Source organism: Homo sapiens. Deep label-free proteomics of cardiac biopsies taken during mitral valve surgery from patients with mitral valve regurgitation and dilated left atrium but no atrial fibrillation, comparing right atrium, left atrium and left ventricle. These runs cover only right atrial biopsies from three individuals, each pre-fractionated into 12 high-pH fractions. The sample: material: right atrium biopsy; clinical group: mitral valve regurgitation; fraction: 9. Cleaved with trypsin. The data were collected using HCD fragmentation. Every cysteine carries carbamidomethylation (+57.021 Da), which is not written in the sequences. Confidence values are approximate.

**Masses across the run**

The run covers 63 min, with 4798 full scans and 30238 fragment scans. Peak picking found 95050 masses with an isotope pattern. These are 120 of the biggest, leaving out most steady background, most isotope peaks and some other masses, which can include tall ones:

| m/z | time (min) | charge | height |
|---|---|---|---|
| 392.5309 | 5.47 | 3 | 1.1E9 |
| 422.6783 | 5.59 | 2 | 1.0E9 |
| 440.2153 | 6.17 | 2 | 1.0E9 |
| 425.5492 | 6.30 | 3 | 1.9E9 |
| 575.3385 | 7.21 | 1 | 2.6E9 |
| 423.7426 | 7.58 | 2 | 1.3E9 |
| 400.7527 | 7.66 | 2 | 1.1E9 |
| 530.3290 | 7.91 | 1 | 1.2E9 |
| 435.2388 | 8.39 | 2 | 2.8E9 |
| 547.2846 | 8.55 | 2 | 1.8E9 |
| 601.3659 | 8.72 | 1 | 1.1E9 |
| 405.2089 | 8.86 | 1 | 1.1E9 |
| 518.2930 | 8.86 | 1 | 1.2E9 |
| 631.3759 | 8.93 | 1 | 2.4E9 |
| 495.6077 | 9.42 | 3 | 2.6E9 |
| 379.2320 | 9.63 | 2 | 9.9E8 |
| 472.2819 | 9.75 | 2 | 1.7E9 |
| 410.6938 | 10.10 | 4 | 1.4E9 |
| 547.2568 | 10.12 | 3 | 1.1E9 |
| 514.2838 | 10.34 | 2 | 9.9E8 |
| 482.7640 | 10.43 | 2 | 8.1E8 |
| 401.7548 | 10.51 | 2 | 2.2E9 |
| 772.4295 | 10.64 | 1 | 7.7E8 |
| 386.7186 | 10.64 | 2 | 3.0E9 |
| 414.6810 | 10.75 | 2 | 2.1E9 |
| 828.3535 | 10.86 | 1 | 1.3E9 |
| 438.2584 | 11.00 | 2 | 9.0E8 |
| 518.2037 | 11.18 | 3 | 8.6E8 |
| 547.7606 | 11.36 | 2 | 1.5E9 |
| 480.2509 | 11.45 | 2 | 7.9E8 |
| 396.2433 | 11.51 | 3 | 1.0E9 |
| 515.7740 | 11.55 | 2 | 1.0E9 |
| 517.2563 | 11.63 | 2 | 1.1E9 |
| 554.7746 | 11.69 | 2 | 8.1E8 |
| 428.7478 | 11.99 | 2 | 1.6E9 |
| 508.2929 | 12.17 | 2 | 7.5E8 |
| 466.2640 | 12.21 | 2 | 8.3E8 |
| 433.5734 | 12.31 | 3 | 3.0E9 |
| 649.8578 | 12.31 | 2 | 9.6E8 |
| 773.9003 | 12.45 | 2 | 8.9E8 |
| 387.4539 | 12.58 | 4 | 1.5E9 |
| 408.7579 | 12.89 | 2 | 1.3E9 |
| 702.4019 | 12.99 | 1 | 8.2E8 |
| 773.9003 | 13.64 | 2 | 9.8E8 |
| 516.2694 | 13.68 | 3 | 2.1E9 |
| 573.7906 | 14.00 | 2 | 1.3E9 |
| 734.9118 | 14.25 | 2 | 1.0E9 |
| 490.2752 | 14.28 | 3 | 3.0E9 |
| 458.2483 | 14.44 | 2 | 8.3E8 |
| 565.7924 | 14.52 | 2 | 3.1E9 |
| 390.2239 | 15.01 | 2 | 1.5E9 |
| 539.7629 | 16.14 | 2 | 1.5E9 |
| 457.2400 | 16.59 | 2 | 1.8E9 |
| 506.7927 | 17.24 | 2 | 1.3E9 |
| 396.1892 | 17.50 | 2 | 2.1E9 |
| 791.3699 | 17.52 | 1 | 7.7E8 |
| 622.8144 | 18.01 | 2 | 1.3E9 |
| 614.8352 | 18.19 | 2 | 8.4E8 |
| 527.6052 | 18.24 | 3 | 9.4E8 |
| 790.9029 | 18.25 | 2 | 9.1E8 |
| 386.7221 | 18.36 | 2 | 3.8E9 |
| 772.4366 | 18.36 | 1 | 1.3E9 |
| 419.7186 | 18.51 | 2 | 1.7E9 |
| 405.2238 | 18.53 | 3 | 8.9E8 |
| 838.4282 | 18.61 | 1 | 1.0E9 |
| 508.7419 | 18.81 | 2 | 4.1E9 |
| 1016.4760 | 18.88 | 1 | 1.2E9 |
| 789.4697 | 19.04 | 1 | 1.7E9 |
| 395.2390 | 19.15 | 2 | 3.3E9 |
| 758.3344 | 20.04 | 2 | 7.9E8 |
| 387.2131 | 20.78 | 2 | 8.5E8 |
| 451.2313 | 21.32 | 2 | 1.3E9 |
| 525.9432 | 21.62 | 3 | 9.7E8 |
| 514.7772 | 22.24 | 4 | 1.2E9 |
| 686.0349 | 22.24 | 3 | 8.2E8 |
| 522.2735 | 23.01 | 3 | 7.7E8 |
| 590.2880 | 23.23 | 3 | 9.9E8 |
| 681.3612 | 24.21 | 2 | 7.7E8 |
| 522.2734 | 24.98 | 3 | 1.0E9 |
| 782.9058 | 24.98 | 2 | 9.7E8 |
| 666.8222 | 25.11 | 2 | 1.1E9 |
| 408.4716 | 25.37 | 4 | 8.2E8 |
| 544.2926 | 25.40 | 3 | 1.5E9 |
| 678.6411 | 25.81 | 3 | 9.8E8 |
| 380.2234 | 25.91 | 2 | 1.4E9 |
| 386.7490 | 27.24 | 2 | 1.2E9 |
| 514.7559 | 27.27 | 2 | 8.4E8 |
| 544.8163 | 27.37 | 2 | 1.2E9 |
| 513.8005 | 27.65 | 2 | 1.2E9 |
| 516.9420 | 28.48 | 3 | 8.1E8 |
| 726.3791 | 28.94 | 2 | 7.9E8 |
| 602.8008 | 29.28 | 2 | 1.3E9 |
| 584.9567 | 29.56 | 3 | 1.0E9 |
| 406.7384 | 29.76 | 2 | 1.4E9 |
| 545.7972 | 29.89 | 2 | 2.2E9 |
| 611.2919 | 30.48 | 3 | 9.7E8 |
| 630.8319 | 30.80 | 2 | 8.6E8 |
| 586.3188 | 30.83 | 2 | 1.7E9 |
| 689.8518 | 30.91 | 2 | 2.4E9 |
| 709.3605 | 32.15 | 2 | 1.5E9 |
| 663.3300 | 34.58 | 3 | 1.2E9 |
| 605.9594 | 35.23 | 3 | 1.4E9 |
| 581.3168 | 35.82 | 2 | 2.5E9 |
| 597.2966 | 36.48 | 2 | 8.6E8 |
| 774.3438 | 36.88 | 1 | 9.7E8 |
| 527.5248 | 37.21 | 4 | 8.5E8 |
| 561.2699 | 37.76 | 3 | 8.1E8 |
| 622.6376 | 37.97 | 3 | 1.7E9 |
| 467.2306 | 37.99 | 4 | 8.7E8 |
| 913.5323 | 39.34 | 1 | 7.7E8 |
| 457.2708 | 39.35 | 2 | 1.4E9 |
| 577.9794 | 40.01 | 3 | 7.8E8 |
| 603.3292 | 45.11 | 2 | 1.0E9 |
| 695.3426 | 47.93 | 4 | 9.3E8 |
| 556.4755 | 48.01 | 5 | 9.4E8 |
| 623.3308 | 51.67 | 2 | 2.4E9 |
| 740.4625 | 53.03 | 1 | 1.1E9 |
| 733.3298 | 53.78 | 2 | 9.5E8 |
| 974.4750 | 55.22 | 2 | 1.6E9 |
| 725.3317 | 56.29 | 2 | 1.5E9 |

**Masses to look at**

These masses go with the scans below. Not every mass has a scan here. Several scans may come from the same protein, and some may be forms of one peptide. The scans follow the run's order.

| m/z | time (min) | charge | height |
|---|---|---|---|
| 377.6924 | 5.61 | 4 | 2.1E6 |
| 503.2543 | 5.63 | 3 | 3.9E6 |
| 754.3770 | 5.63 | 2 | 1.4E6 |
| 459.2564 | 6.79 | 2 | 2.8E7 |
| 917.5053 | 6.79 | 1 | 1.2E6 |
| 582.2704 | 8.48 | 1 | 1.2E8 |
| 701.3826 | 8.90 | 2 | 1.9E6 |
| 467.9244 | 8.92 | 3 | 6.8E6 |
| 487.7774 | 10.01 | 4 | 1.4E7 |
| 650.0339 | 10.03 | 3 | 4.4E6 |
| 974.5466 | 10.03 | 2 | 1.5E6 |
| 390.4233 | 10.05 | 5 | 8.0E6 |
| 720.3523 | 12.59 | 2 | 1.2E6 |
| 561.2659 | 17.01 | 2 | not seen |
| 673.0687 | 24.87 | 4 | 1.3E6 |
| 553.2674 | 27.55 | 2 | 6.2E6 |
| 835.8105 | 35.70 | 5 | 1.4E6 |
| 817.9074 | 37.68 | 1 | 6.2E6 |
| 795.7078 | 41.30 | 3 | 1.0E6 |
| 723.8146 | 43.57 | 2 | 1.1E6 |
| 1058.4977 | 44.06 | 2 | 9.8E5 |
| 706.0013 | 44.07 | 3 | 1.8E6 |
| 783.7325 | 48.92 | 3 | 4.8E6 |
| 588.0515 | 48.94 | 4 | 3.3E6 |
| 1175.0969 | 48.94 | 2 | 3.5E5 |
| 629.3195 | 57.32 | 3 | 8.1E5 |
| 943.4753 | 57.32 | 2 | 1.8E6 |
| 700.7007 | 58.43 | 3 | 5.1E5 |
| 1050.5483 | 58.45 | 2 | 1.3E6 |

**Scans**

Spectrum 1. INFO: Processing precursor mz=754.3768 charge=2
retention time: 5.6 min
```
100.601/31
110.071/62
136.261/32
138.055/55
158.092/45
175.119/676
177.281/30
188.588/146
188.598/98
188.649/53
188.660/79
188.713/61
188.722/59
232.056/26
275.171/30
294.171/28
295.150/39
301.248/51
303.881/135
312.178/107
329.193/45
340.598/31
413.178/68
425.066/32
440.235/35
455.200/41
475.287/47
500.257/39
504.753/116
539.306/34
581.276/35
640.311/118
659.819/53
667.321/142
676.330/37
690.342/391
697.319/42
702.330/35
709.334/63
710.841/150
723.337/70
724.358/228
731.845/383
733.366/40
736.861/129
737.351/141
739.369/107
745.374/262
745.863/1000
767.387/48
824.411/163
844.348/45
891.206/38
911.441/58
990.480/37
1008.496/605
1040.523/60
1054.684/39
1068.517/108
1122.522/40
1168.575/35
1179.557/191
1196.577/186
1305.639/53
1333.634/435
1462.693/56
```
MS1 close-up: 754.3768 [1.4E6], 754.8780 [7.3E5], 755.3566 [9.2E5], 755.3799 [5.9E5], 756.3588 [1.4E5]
Ranked matches:
- GSR[Dimethyl]GNPSGGGNVQHR, fairly confident, 85%
Labelled peaks: Imm-H at 110.07, y1-NH3 at 158.09, y1 at 175.12, y2-NH3 at 295.15, y2 at 312.18, b3 at 329.19, y3 at 440.24, b5 at 500.26, y10++ at 504.75, y4 at 539.31, y12-H2O++ at 581.28, b14++ at 667.32, p-H2O++ at 745.37, p-NH3++ at 745.86, y7 at 767.39, y8 at 824.41, y9 at 911.44, y10-H2O at 990.48, y10 at 1008.50, a12 at 1040.52, b12 at 1068.52, a13 at 1168.58, y12 at 1179.56, b13 at 1196.58, a14 at 1305.64, b14 at 1333.63

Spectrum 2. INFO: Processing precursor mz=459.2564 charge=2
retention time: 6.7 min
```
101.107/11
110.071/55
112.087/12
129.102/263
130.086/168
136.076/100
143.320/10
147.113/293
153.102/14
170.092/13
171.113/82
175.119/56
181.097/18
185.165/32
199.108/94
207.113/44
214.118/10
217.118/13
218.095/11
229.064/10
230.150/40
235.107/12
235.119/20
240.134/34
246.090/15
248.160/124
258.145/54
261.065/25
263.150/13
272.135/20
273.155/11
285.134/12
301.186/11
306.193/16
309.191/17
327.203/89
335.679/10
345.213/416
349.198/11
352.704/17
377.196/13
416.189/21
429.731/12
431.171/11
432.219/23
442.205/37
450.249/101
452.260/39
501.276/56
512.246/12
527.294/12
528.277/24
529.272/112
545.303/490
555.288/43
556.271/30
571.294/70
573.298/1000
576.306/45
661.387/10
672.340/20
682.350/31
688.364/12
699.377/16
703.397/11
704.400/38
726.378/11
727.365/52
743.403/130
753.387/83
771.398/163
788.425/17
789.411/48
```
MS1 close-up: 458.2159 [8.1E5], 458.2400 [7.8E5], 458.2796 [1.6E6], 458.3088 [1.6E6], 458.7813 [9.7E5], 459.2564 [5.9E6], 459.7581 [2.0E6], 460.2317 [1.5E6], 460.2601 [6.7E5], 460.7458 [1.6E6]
Ranked matches:
- RN[Deamidated]STIPTK, fairly confident, 95%
Labelled peaks: Imm-K at 101.11, Imm-R-NH3 at 112.09, y1-H2O at 129.10, y1-NH3 at 130.09, y1 at 147.11, PT-CO internal at 171.11, PT-H2O internal at 181.10, PT internal at 199.11, y2-H2O at 230.15, y2 at 248.16, b2 at 272.14, y3-H2O at 327.20, b6++ at 335.68, y3 at 345.21, b7-H2O++ at 377.20, b4-H2O at 442.21, p-H2O++ at 450.25, a5 at 545.30, b5-H2O at 555.29, b5-NH3 at 556.27, b5 at 573.30, a7 at 743.40, b7-H2O at 753.39, b7 at 771.40

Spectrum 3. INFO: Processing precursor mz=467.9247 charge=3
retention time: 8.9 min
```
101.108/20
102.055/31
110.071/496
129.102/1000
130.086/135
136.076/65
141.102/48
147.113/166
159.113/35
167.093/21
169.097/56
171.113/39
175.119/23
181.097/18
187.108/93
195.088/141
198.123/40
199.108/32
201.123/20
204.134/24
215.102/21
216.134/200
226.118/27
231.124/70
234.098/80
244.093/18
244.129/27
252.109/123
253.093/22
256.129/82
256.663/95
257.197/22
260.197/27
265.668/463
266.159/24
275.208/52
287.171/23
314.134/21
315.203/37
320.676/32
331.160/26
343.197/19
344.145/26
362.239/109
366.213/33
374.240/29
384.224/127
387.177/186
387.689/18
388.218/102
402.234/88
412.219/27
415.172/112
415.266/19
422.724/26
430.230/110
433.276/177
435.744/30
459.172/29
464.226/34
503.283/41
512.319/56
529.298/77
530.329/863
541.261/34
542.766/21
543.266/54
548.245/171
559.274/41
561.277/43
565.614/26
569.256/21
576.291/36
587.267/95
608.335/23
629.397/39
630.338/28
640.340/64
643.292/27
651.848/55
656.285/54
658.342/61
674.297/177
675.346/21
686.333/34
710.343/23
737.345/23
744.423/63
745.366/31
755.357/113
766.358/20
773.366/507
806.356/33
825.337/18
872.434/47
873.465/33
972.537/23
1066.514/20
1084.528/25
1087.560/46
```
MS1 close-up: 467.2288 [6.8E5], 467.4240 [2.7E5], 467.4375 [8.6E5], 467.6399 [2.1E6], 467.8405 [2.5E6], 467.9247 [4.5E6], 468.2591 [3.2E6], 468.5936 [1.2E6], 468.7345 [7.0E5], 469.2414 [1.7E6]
Ranked matches:
- VSKDVEDVPASKK, confident, 99%
Labelled peaks: Imm-K at 101.11, Imm-E at 102.06, y1-H2O at 129.10, y1-NH3 at 130.09, y1 at 147.11, a2 at 159.11, b2-H2O at 169.10, b2 at 187.11, SK-H2O internal at 198.12, DV internal at 215.10, SK internal at 216.13, KD internal at 244.13, PAS internal at 256.13, y5-H2O++ at 256.66, y2-H2O at 257.20, y5++ at 265.67, y2 at 275.21, ASK internal at 287.17, b3 at 315.20, SKD internal at 331.16, KDV internal at 343.20, DVE internal at 344.15, y3 at 362.24, PASK internal at 384.22, a4 at 402.23, b4-H2O at 412.22, y4-H2O at 415.27, b4 at 430.23, y4 at 433.28, DVED internal at 459.17, y5-H2O at 512.32, b5 at 529.30, y5 at 530.33, y11++ at 608.34, y6 at 629.40, y12++ at 651.85, b6 at 658.34, y7 at 744.42, b7-H2O at 755.36, b7 at 773.37, b8 at 872.43, y8 at 873.47, y9 at 972.54, y10 at 1087.56

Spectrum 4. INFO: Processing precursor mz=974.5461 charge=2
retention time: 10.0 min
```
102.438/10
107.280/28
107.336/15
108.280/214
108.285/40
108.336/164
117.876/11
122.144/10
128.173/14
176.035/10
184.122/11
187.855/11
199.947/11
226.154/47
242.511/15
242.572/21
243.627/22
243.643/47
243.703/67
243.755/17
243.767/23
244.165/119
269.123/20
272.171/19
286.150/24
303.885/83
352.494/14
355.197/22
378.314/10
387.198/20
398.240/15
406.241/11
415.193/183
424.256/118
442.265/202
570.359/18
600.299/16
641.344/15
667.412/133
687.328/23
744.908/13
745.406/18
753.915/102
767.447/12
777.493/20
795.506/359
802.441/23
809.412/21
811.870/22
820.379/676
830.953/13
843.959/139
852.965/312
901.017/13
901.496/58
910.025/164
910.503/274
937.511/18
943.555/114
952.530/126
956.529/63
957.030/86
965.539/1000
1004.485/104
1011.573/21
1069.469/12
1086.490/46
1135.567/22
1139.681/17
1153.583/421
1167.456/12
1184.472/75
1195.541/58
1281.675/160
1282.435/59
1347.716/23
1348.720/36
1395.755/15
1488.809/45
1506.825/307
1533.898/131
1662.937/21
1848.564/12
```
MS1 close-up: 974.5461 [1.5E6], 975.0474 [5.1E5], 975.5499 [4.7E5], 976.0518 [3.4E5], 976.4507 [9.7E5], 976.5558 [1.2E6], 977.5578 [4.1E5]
Ranked matches:
- EREPPSIKTDKPKPTPK, confident, 99%
Labelled peaks: y2-H2O at 226.15, y2 at 244.17, b2-NH3 at 269.12, b2 at 286.15, a3 at 387.20, b3 at 415.19, y4-H2O at 424.26, y4 at 442.27, y5 at 570.36, b11++ at 641.34, y6 at 667.41, b13-H2O++ at 744.91, b13-NH3++ at 745.41, b13++ at 753.92, y14++ at 767.45, y7-H2O at 777.49, y7 at 795.51, b14++ at 802.44, b7 at 809.41, b15-H2O++ at 843.96, b15++ at 852.97, y16-H2O++ at 901.02, b16++ at 901.50, y16++ at 910.03, b8 at 937.51, p-H2O++ at 965.54, y9 at 1011.57, b10-H2O at 1135.57, y10 at 1139.68, b10 at 1153.58, b11 at 1281.68, b13-H2O at 1488.81, b13 at 1506.83, y14 at 1533.90, y15 at 1662.94

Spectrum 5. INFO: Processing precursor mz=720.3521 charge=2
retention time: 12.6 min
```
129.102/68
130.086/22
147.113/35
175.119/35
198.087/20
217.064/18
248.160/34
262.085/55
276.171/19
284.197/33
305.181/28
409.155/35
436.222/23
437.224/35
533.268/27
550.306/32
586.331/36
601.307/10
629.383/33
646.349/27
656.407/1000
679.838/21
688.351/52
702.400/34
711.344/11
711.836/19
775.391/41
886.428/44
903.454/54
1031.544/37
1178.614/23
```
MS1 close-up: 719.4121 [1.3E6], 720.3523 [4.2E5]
Ranked matches:
- M[Oxidation]NFKQELNGNTK, confident, 99%
Labelled peaks: y1-H2O at 129.10, y1-NH3 at 130.09, y1 at 147.11, b2-CH4SO at 198.09, y2 at 248.16, b2 at 262.09, b3 at 409.16, y5 at 533.27, b5-CH4SO at 601.31, y6 at 646.35, p-CH4SO++ at 688.35, p-H2O++ at 711.34, p-NH3++ at 711.84, y7 at 775.39, y8-NH3 at 886.43, y8 at 903.45, y9 at 1031.54, y10 at 1178.61

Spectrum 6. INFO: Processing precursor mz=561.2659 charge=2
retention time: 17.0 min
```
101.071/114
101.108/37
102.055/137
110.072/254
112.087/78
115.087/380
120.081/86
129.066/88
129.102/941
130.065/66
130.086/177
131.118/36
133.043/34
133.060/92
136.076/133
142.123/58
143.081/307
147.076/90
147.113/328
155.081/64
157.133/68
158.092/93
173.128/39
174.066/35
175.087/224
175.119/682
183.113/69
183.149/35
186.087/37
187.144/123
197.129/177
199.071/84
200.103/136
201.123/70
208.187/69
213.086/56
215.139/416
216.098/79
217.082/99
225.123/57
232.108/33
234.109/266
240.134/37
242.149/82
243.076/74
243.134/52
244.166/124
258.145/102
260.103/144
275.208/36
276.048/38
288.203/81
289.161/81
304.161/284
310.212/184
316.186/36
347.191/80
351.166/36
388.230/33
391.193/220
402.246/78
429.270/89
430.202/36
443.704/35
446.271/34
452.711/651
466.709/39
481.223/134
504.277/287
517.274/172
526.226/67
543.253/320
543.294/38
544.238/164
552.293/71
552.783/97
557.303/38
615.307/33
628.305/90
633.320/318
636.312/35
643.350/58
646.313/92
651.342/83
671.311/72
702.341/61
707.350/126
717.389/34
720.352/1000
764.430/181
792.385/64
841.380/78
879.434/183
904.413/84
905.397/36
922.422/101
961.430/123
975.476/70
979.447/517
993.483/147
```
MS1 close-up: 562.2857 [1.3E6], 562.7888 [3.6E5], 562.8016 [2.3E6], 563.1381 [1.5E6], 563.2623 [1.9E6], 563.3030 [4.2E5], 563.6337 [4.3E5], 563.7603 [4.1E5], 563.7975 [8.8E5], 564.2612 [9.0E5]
Ranked matches:
- AAGW[Oxidation]SELSER, fairly confident, 90%
Labelled peaks: Imm-E at 102.06, Imm-R-NH3 at 112.09, a2 at 115.09, b2 at 143.08, y1-NH3 at 158.09, y1 at 175.12, b3 at 200.10, y2 at 304.16, y3 at 391.19, y7-H2O++ at 452.71, y8-H2O++ at 481.22, y4 at 504.28, y5-H2O at 615.31, y5 at 633.32, y6-H2O at 702.34, y6 at 720.35, y7-H2O at 904.41, y7-NH3 at 905.40, y7 at 922.42, y8-H2O at 961.43, y8 at 979.45

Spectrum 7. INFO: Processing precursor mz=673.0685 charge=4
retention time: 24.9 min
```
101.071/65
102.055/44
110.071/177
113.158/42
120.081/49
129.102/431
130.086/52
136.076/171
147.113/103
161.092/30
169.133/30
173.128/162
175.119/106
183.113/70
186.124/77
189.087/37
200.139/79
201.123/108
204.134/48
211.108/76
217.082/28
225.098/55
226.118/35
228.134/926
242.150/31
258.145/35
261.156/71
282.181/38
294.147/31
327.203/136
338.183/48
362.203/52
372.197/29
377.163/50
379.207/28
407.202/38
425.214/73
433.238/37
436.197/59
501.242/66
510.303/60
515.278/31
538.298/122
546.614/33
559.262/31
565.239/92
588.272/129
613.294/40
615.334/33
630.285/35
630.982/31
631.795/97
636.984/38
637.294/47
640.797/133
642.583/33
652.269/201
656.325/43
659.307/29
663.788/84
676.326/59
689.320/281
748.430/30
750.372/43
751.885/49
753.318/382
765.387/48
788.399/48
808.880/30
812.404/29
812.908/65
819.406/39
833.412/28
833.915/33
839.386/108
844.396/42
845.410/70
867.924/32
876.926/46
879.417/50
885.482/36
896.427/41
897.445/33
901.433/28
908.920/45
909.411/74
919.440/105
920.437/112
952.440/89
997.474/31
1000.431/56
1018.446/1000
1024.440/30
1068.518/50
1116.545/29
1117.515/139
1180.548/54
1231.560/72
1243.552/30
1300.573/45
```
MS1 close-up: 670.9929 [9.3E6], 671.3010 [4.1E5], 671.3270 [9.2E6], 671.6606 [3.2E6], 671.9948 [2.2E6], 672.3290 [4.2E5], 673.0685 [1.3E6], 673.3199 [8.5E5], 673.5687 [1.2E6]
Ranked matches:
- SLSHLPLHSSKEDAYDGVTSENM[Oxidation]R, confident, 99%
Labelled peaks: Imm-E at 102.06, Imm-H at 110.07, Imm-Y at 136.08, a2 at 173.13, y1 at 175.12, b2-H2O at 183.11, b2 at 201.12, GVT internal at 258.15, LSH internal at 338.18, y3-CH4SO at 372.20, y6++ at 377.16, b4-H2O at 407.20, b4 at 425.21, y3 at 436.20, y4-CH4SO at 501.24, a5 at 510.30, b5 at 538.30, y4 at 565.24, y5-CH4SO at 588.27, b17+++ at 613.29, y5 at 652.27, y6-CH4SO at 689.32, b7 at 748.43, b14++ at 751.89, y6 at 753.32, b15++ at 833.41, b15++ iso1 at 833.92, y8-CH4SO at 845.41, y8 at 909.41, b17++ at 919.44, y9 at 1024.44

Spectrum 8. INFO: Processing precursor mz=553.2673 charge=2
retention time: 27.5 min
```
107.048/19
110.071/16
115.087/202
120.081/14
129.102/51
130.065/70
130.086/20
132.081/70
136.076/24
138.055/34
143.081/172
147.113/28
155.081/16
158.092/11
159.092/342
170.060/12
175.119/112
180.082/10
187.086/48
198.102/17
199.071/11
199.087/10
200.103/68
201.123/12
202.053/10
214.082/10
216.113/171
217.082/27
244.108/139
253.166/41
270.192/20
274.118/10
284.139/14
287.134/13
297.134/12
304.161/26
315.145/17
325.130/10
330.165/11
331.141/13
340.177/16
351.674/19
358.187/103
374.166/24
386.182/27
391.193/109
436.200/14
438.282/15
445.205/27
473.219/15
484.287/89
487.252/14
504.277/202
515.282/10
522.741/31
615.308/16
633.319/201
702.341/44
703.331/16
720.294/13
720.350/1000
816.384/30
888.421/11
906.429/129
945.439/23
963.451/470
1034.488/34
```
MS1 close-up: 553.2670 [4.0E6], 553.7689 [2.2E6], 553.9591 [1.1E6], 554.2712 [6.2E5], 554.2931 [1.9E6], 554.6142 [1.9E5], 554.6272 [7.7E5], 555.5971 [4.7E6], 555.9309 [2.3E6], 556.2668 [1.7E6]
Compared with scan 6, this peptide measures about 16.00 Da lighter. Shared peaks include scan 6's b2, b3, y1, y2, y3, y4, y5 and y6. Moved by the same mass: that scan's y7 to 906.43, y8 to 963.45.
Ranked matches:
- AAGWSELSER, confident, 99%
Labelled peaks: a2 at 115.09, b2 at 143.08, y1-NH3 at 158.09, Imm-W at 159.09, y1 at 175.12, SE-H2O internal at 199.07, b3 at 200.10, LS internal at 201.12, GW-CO internal at 216.11, SE internal at 217.08, GW internal at 244.11, WS internal at 274.12, y2-NH3 at 287.13, y2 at 304.16, AGW internal at 315.15, SEL internal at 330.17, GWS internal at 331.14, y6-H2O++ at 351.67, a4 at 358.19, y3-NH3 at 374.17, b4 at 386.18, y3 at 391.19, y7-NH3++ at 445.21, b5 at 473.22, y4-NH3 at 487.25, y4 at 504.28, y5-H2O at 615.31, y5 at 633.32, y6-H2O at 702.34, y6-NH3 at 703.33, y6 at 720.35, y7-H2O at 888.42, y7 at 906.43, y8-H2O at 945.44, y8 at 963.45, y9 at 1034.49

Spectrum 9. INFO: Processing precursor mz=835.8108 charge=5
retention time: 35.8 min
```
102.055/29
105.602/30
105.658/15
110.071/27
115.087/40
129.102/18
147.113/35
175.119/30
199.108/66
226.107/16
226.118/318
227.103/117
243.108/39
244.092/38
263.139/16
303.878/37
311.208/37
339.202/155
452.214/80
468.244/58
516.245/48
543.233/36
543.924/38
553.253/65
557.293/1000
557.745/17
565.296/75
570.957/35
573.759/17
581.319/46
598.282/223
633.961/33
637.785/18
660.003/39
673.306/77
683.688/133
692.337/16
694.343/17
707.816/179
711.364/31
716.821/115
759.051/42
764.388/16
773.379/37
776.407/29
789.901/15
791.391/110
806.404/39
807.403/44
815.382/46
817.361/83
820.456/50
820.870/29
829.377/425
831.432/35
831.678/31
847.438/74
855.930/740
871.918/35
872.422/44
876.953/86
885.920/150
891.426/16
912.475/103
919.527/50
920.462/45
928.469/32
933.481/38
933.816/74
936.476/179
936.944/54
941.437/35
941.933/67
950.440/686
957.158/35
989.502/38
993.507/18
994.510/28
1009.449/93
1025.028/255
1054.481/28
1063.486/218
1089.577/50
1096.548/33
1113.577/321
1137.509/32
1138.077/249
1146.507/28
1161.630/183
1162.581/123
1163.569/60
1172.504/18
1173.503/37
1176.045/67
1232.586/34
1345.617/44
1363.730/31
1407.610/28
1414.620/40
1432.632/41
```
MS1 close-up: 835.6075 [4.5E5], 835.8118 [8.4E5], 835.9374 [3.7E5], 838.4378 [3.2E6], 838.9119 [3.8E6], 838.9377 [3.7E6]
Ranked matches:
- RCPEHLTDHGAASPQLEPEPQIPSGQLDPGPRPPSYSR with an M+1 precursor, fairly confident, 90%
Labelled peaks: Imm-E at 102.06, Imm-H at 110.07, y1 at 175.12, PE-CO internal at 199.11, PQ internal at 226.12, PE internal at 227.10, PQL internal at 339.20, PEPQ internal at 452.21, PQLE internal at 468.24, b4 at 543.23, b15+++ at 553.25, y10++ at 557.29, PQLEP internal at 565.30, y16+++ at 570.96, b9++ at 573.76, PSGQLD internal at 598.28, b17+++ at 633.96, b11++ at 637.79, b12++ at 673.31, y19+++ at 683.69, PQLEPE internal at 694.34, b13-H2O++ at 707.82, b13++ at 716.82, y21+++ at 759.05, y15++ at 807.40, b15-NH3++ at 820.87, b15++ at 829.38, y16++ at 855.93, b16++ at 885.92, y17++ at 912.48, b17-H2O++ at 941.44, b17-NH3++ at 941.93, b17++ at 950.44, b8 at 1009.45, y19++ at 1025.03, b19-H2O++ at 1054.48, b19++ at 1063.49, y10-NH3 at 1096.55, y10 at 1113.58, y21++ at 1138.08, b9 at 1146.51, b21++ at 1176.05, b22++ at 1232.59, b13-H2O at 1414.62, b13 at 1432.63

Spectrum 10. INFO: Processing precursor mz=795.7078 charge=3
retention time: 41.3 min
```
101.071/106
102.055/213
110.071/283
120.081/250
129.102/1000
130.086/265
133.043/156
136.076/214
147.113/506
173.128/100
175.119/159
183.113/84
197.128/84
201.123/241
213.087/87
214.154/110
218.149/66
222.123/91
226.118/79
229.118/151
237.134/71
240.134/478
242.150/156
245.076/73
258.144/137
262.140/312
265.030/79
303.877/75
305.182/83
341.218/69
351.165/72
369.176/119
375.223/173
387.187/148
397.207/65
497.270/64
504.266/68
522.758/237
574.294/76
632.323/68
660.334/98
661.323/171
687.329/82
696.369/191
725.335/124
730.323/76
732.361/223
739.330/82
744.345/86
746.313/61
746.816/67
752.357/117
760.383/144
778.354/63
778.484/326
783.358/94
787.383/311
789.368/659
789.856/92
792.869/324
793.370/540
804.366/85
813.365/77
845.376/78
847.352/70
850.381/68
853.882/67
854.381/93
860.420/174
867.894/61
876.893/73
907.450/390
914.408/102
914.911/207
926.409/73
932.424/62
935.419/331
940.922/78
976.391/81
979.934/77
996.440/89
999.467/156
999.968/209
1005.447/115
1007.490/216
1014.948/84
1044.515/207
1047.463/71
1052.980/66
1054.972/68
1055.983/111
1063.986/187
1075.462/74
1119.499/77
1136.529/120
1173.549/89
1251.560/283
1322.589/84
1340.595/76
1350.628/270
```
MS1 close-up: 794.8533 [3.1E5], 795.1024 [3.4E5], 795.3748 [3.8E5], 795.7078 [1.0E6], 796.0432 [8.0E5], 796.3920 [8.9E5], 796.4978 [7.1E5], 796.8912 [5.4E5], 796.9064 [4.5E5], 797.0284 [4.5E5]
Ranked matches:
- EKEKYQEEFEHFQQELDK with an M+1 precursor, confident, 99%
Labelled peaks: Imm-Q at 101.07, a1 at 102.06, Imm-H at 110.07, Imm-F at 120.08, y1-H2O at 129.10, y1-NH3 at 130.09, Imm-Y at 136.08, y1 at 147.11, LD-CO internal at 201.12, LD internal at 229.12, b2-H2O at 240.13, b2 at 258.14, y2 at 262.14, b3-H2O at 369.18, y3 at 375.22, b3 at 387.19, b4-H2O at 497.27, y4 at 504.27, y8++ at 522.76, y5 at 632.32, b5-H2O at 660.33, b5-NH3 at 661.32, y11++ at 725.34, b11-H2O++ at 730.32, b11++ at 739.33, y17+++ at 752.36, y6 at 760.38, p-H2O+++ at 789.37, y12++ at 789.86, y13-NH3++ at 845.38, y13++ at 853.88, y13++ iso1 at 854.38, b13-H2O++ at 867.89, b13++ at 876.89, y7 at 907.45, y14-H2O++ at 926.41, y14++ at 935.42, b14++ at 940.92, b15-H2O++ at 996.44, y15++ at 999.47, y15++ iso1 at 999.97, b15++ at 1005.45, y8 at 1044.52, b8-NH3 at 1047.46, b16-H2O++ at 1052.98, y16-H2O++ at 1054.97, y16++ at 1063.99, b17++ at 1119.50, y9 at 1173.55, b10-H2O at 1322.59, b10 at 1340.60

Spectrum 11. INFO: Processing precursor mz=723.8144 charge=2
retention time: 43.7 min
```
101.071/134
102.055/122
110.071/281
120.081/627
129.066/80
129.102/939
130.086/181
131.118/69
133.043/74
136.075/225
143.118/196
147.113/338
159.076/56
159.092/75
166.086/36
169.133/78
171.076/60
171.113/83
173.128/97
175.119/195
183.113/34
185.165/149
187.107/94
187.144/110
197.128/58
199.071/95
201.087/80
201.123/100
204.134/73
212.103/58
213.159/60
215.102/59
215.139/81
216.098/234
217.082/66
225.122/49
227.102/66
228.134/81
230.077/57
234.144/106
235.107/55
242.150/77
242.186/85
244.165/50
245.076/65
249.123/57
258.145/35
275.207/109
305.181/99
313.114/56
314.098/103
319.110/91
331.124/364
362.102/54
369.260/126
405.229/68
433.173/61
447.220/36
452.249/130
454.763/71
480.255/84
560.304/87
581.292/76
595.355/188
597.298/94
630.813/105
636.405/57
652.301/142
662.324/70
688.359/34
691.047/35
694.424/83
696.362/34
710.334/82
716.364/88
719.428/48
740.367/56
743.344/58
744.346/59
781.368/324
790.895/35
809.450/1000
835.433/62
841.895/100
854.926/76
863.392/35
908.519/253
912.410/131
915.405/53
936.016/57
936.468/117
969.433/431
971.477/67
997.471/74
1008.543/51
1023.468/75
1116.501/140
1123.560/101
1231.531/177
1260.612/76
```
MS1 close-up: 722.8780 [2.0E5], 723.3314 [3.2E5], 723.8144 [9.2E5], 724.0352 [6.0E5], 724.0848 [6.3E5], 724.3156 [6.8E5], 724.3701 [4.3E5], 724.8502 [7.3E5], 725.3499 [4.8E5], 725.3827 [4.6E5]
Ranked matches:
- TNDFGMAEEFASK, confident, 99%
Labelled peaks: Imm-E at 102.06, Imm-F at 120.08, y1-H2O at 129.10, y1-NH3 at 130.09, y1 at 147.11, b2-NH3 at 199.07, b2 at 216.10, y2 at 234.14, y3 at 305.18, b3-H2O at 313.11, b3-NH3 at 314.10, b3 at 331.12, y4 at 452.25, y5 at 581.29, y6 at 710.33, y7 at 781.37, y8 at 912.41, y9 at 969.43, y10 at 1116.50, y11 at 1231.53

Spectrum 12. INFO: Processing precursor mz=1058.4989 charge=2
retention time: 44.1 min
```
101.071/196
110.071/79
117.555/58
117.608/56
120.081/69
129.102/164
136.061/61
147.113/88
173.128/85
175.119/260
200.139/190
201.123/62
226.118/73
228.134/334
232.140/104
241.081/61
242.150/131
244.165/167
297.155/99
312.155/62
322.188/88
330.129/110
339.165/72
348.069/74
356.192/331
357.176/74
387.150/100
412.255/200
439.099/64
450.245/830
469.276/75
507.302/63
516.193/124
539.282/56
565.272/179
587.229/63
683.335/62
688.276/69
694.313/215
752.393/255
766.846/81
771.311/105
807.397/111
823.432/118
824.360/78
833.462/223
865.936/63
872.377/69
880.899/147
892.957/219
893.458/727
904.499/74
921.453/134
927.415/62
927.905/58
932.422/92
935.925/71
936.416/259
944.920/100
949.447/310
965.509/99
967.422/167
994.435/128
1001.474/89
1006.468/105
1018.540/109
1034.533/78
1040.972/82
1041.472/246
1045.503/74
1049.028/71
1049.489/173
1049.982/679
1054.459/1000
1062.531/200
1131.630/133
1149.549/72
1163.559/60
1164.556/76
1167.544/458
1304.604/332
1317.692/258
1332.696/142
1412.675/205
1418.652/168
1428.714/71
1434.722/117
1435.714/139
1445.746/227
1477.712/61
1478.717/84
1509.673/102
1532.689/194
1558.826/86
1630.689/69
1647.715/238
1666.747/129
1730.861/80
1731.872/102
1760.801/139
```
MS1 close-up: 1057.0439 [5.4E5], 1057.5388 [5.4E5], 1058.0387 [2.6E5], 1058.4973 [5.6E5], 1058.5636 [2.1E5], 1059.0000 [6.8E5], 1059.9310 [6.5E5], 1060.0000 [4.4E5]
Ranked matches:
- NLQLDNNHISCIEDGAFR, confident, 99%
Labelled peaks: Imm-Q at 101.07, Imm-H at 110.07, Imm-F at 120.08, IS-CO internal at 173.13, y1 at 175.12, a2 at 200.14, IS internal at 201.12, b2 at 228.13, LQ internal at 242.15, y2 at 322.19, b3-NH3 at 339.17, b3 at 356.19, QLD internal at 357.18, y4 at 450.25, b4 at 469.28, y5 at 565.27, y6 at 694.31, y13++ at 766.85, y7 at 807.40, y14++ at 824.36, y15++ at 880.90, a8 at 921.45, b8-NH3 at 932.42, y16-H2O++ at 935.93, y16-NH3++ at 936.42, b8 at 949.45, y8 at 967.42, y17++ at 1001.47, a9 at 1034.53, b9-NH3 at 1045.50, p-H2O++ at 1049.49, p-NH3++ at 1049.98, y9 at 1054.46, b9 at 1062.53, y10 at 1167.54, y11 at 1304.60, y12 at 1418.65, y13 at 1532.69, y14-NH3 at 1630.69, y14 at 1647.72, b14 at 1666.75, y15 at 1760.80

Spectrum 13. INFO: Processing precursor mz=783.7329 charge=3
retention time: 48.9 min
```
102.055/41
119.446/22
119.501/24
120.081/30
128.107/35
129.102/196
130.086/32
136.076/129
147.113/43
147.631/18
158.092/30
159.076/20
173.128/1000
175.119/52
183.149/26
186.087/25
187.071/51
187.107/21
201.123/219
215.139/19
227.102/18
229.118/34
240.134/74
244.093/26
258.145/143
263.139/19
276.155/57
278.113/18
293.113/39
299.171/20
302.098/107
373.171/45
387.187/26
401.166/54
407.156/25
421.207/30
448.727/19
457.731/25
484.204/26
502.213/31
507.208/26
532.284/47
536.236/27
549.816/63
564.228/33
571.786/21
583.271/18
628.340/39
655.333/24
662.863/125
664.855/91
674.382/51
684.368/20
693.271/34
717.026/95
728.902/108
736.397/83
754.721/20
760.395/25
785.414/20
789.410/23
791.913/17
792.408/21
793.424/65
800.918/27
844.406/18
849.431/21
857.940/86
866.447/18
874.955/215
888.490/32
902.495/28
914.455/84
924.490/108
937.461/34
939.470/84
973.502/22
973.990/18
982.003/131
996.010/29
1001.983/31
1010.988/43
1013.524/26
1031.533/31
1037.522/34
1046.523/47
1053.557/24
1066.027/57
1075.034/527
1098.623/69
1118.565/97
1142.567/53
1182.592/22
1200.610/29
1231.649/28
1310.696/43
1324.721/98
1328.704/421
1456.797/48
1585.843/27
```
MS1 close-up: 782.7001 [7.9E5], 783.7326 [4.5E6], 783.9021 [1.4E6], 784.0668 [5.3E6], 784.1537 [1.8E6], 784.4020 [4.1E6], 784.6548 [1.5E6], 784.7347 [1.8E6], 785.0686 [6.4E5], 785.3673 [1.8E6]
Ranked matches:
- SIGEDVYEKPISELDRLEEK, confident, 99%
Labelled peaks: Imm-E at 102.06, y1-H2O at 129.10, y1-NH3 at 130.09, Imm-Y at 136.08, y1 at 147.11, GE-CO internal at 159.08, a2 at 173.13, GE internal at 187.07, b2 at 201.12, LD internal at 229.12, b3-H2O at 240.13, b3 at 258.15, VY internal at 263.14, y2 at 276.16, YE internal at 293.11, GED internal at 302.10, b4 at 387.19, GEDV internal at 401.17, YEK internal at 421.21, b5-H2O at 484.20, b5 at 502.21, EDVY internal at 507.21, b6-H2O at 583.27, PISELD internal at 655.33, y11++ at 664.86, y5 at 674.38, y18+++ at 717.03, y12++ at 728.90, y19+++ at 754.72, y6 at 789.41, y13++ at 793.42, y14-NH3++ at 866.45, y14++ at 874.96, y7 at 902.50, y15++ at 924.49, y16++ at 982.00, y8-H2O at 1013.52, y8 at 1031.53, b18++ at 1037.52, y17++ at 1046.52, y18-H2O++ at 1066.03, y18++ at 1075.03, y9 at 1118.57, y10 at 1231.65, y11-H2O at 1310.70, y11 at 1328.70, y12 at 1456.80, y13 at 1585.84

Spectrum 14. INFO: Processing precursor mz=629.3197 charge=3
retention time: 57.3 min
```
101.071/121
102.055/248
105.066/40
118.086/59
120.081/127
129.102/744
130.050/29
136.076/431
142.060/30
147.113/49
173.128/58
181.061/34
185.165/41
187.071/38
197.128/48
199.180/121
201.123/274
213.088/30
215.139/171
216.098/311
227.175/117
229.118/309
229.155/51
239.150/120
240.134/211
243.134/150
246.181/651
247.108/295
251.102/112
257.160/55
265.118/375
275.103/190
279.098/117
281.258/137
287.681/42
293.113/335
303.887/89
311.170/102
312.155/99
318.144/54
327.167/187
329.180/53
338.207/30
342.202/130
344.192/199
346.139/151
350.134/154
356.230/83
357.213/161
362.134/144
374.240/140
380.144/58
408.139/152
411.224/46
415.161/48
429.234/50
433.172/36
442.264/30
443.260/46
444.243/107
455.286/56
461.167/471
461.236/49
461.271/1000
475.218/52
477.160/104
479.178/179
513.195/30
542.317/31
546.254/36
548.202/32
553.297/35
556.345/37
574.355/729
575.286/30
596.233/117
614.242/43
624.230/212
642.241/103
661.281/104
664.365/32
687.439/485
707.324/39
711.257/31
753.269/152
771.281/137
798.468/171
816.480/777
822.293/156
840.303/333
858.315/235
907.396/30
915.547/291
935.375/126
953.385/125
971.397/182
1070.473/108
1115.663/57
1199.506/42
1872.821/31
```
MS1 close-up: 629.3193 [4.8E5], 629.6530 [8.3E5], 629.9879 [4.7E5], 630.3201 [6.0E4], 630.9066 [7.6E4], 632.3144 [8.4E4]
Ranked matches:
- EYADYESLVEIISQKV, confident, 99%
Labelled peaks: Imm-Q at 101.07, a1 at 102.06, y1 at 118.09, Imm-Y at 136.08, SL-CO internal at 173.13, AD internal at 187.07, II-CO internal at 199.18, SL internal at 201.12, EI-CO internal at 215.14, SQ internal at 216.10, II internal at 227.18, VE internal at 229.12, y2-NH3 at 229.16, EI internal at 243.13, y2 at 246.18, DY-CO internal at 251.10, QK internal at 257.16, a2 at 265.12, b2-H2O at 275.10, DY internal at 279.10, y5++ at 287.68, b2 at 293.11, ISQ-H2O internal at 311.17, ISQ internal at 329.18, LVE internal at 342.20, SQK internal at 344.19, b3-H2O at 346.14, YAD internal at 350.13, y3-H2O at 356.23, y3-NH3 at 357.21, YES-H2O internal at 362.13, y3 at 374.24, YES internal at 380.14, DYE internal at 408.14, ESLV internal at 429.23, IISQ internal at 442.26, y4-H2O at 443.26, y4-NH3 at 444.24, LVEI internal at 455.29, b4-H2O at 461.17, y4 at 461.27, b4 at 479.18, YADY internal at 513.20, y5-H2O at 556.35, y5 at 574.36, a5 at 614.24, b5-H2O at 624.23, b5 at 642.24, y6 at 687.44, b6-H2O at 753.27, b6 at 771.28, y7-H2O at 798.47, y7 at 816.48, b7-H2O at 840.30, b7 at 858.32, y8 at 915.55, b8-H2O at 953.39, b8 at 971.40, b9 at 1070.47, y10 at 1115.66, b10 at 1199.51

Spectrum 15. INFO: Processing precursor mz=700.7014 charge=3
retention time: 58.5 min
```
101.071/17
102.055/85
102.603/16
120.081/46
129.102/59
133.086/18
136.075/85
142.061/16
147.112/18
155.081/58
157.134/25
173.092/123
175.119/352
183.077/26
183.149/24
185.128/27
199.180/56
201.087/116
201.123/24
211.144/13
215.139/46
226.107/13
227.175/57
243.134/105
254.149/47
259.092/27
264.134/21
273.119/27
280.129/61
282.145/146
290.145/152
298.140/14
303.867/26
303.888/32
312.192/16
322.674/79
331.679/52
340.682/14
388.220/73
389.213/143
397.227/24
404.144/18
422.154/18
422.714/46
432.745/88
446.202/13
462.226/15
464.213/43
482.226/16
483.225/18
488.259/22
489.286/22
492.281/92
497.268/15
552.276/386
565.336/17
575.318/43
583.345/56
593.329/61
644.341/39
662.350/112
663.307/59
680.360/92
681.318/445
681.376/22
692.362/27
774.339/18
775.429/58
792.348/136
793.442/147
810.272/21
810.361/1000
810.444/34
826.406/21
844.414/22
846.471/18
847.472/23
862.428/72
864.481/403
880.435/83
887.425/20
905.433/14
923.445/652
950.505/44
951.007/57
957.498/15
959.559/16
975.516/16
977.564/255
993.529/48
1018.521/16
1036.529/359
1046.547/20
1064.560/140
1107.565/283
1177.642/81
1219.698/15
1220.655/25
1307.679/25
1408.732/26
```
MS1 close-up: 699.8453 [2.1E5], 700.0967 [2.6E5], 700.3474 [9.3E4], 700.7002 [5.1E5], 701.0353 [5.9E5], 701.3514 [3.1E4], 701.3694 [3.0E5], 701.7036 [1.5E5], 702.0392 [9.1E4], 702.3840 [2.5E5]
Ranked matches:
- EAPPSPLTSLALLEEYVDR, confident, 99%
Labelled peaks: a1 at 102.06, Imm-Y at 136.08, LA-CO internal at 157.13, a2 at 173.09, y1 at 175.12, b2-H2O at 183.08, PL-CO internal at 183.15, LA internal at 185.13, LL-CO internal at 199.18, b2 at 201.09, SL internal at 201.12, PL internal at 211.14, LT internal at 215.14, LL internal at 227.18, LE internal at 243.13, EE internal at 259.09, PPS-H2O internal at 264.13, y2-NH3 at 273.12, b3-H2O at 280.13, PPS internal at 282.15, y2 at 290.15, b3 at 298.14, PLT internal at 312.19, y3 at 389.21, EEY-H2O internal at 404.14, EEY internal at 422.15, y7++ at 462.23, b5-H2O at 464.21, b5 at 482.23, PPSPL internal at 492.28, y4 at 552.28, PLTSLA internal at 583.35, PPSPLT internal at 593.33, y5-H2O at 663.31, y5 at 681.32, b7 at 692.36, y6-H2O at 792.35, y6 at 810.36, b9-H2O at 862.43, b9 at 880.44, y7-H2O at 905.43, y7 at 923.45, y17++ at 950.51, y17++ iso1 at 951.01, b10-H2O at 975.52, b10 at 993.53, y8-H2O at 1018.52, y8 at 1036.53, b11-H2O at 1046.55, b11 at 1064.56, y9 at 1107.57, b12 at 1177.64, y10 at 1220.66, y11 at 1307.68, y12 at 1408.73

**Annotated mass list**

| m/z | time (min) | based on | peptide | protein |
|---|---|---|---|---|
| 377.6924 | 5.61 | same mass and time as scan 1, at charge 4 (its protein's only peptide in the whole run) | GSR[Dimethyl]GNPSGGGNVQHR | EWSR1 (rests on one peptide) |
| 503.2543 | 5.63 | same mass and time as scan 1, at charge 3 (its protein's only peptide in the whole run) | GSR[Dimethyl]GNPSGGGNVQHR | EWSR1 (rests on one peptide) |
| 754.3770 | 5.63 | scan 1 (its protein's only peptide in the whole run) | GSR[Dimethyl]GNPSGGGNVQHR | EWSR1 (rests on one peptide) |
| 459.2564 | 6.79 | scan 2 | RN[Deamidated]STIPTK | HSPA1A (or a close relative) |
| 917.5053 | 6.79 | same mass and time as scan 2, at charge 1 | RN[Deamidated]STIPTK | HSPA1A (or a close relative) |
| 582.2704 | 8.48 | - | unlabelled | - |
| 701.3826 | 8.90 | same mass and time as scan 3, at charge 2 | VSKDVEDVPASKK | TRDN |
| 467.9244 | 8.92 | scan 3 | VSKDVEDVPASKK | TRDN |
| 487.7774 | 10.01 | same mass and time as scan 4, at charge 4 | EREPPSIKTDKPKPTPK | TRDN |
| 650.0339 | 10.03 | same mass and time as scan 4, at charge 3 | EREPPSIKTDKPKPTPK | TRDN |
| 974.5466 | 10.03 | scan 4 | EREPPSIKTDKPKPTPK | TRDN |
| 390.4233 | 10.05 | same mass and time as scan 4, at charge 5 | EREPPSIKTDKPKPTPK | TRDN |
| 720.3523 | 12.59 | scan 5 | M[Oxidation]NFKQELNGNTK | APOB |
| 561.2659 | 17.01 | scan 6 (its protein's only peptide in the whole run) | AAGW[Oxidation]SELSER | PCBD2 (rests on one peptide) |
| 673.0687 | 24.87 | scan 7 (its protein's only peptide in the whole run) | SLSHLPLHSSKEDAYDGVTSENM[Oxidation]R | TMEM106B (rests on one peptide) |
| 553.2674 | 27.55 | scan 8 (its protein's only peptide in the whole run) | AAGWSELSER | PCBD2 (rests on one peptide) |
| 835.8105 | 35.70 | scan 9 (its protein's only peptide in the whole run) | RCPEHLTDHGAASPQLEPEPQIPSGQLDPGPRPPSYSR with an M+1 precursor | EMILIN3 (rests on one peptide) |
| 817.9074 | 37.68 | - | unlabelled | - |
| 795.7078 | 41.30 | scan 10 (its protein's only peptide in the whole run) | EKEKYQEEFEHFQQELDK with an M+1 precursor | LMAN1 (rests on one peptide) |
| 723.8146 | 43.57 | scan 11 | TNDFGMAEEFASK | TANC1 |
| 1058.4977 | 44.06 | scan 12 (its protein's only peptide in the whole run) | NLQLDNNHISCIEDGAFR | SLIT3 (rests on one peptide) |
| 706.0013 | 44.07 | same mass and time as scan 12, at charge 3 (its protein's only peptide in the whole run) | NLQLDNNHISCIEDGAFR | SLIT3 (rests on one peptide) |
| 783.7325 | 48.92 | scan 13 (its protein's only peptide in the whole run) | SIGEDVYEKPISELDRLEEK | FILIP1 (rests on one peptide) |
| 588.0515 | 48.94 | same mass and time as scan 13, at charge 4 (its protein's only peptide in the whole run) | SIGEDVYEKPISELDRLEEK | FILIP1 (rests on one peptide) |
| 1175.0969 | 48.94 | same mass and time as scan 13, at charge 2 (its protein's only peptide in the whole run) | SIGEDVYEKPISELDRLEEK | FILIP1 (rests on one peptide) |
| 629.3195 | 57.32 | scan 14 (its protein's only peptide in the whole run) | EYADYESLVEIISQKV | MTRF1L (rests on one peptide) |
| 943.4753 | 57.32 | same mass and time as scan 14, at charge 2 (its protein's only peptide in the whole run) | EYADYESLVEIISQKV | MTRF1L (rests on one peptide) |
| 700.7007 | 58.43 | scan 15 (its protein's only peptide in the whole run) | EAPPSPLTSLALLEEYVDR | EMILIN3 (rests on one peptide) |
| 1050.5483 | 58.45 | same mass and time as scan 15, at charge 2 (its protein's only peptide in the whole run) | EAPPSPLTSLALLEEYVDR | EMILIN3 (rests on one peptide) |

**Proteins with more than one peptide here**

- Scans 3 and 4: 2 peptides of Triadin (TRDN, Q13061). These scans cover residues 586-602 and 657-669 of its 729 residues.
- Scans 9 and 15: 2 peptides of EMILIN-3 (EMILIN3, Q9NT22). These scans cover residues 128-165 and 288-306 of its 766 residues.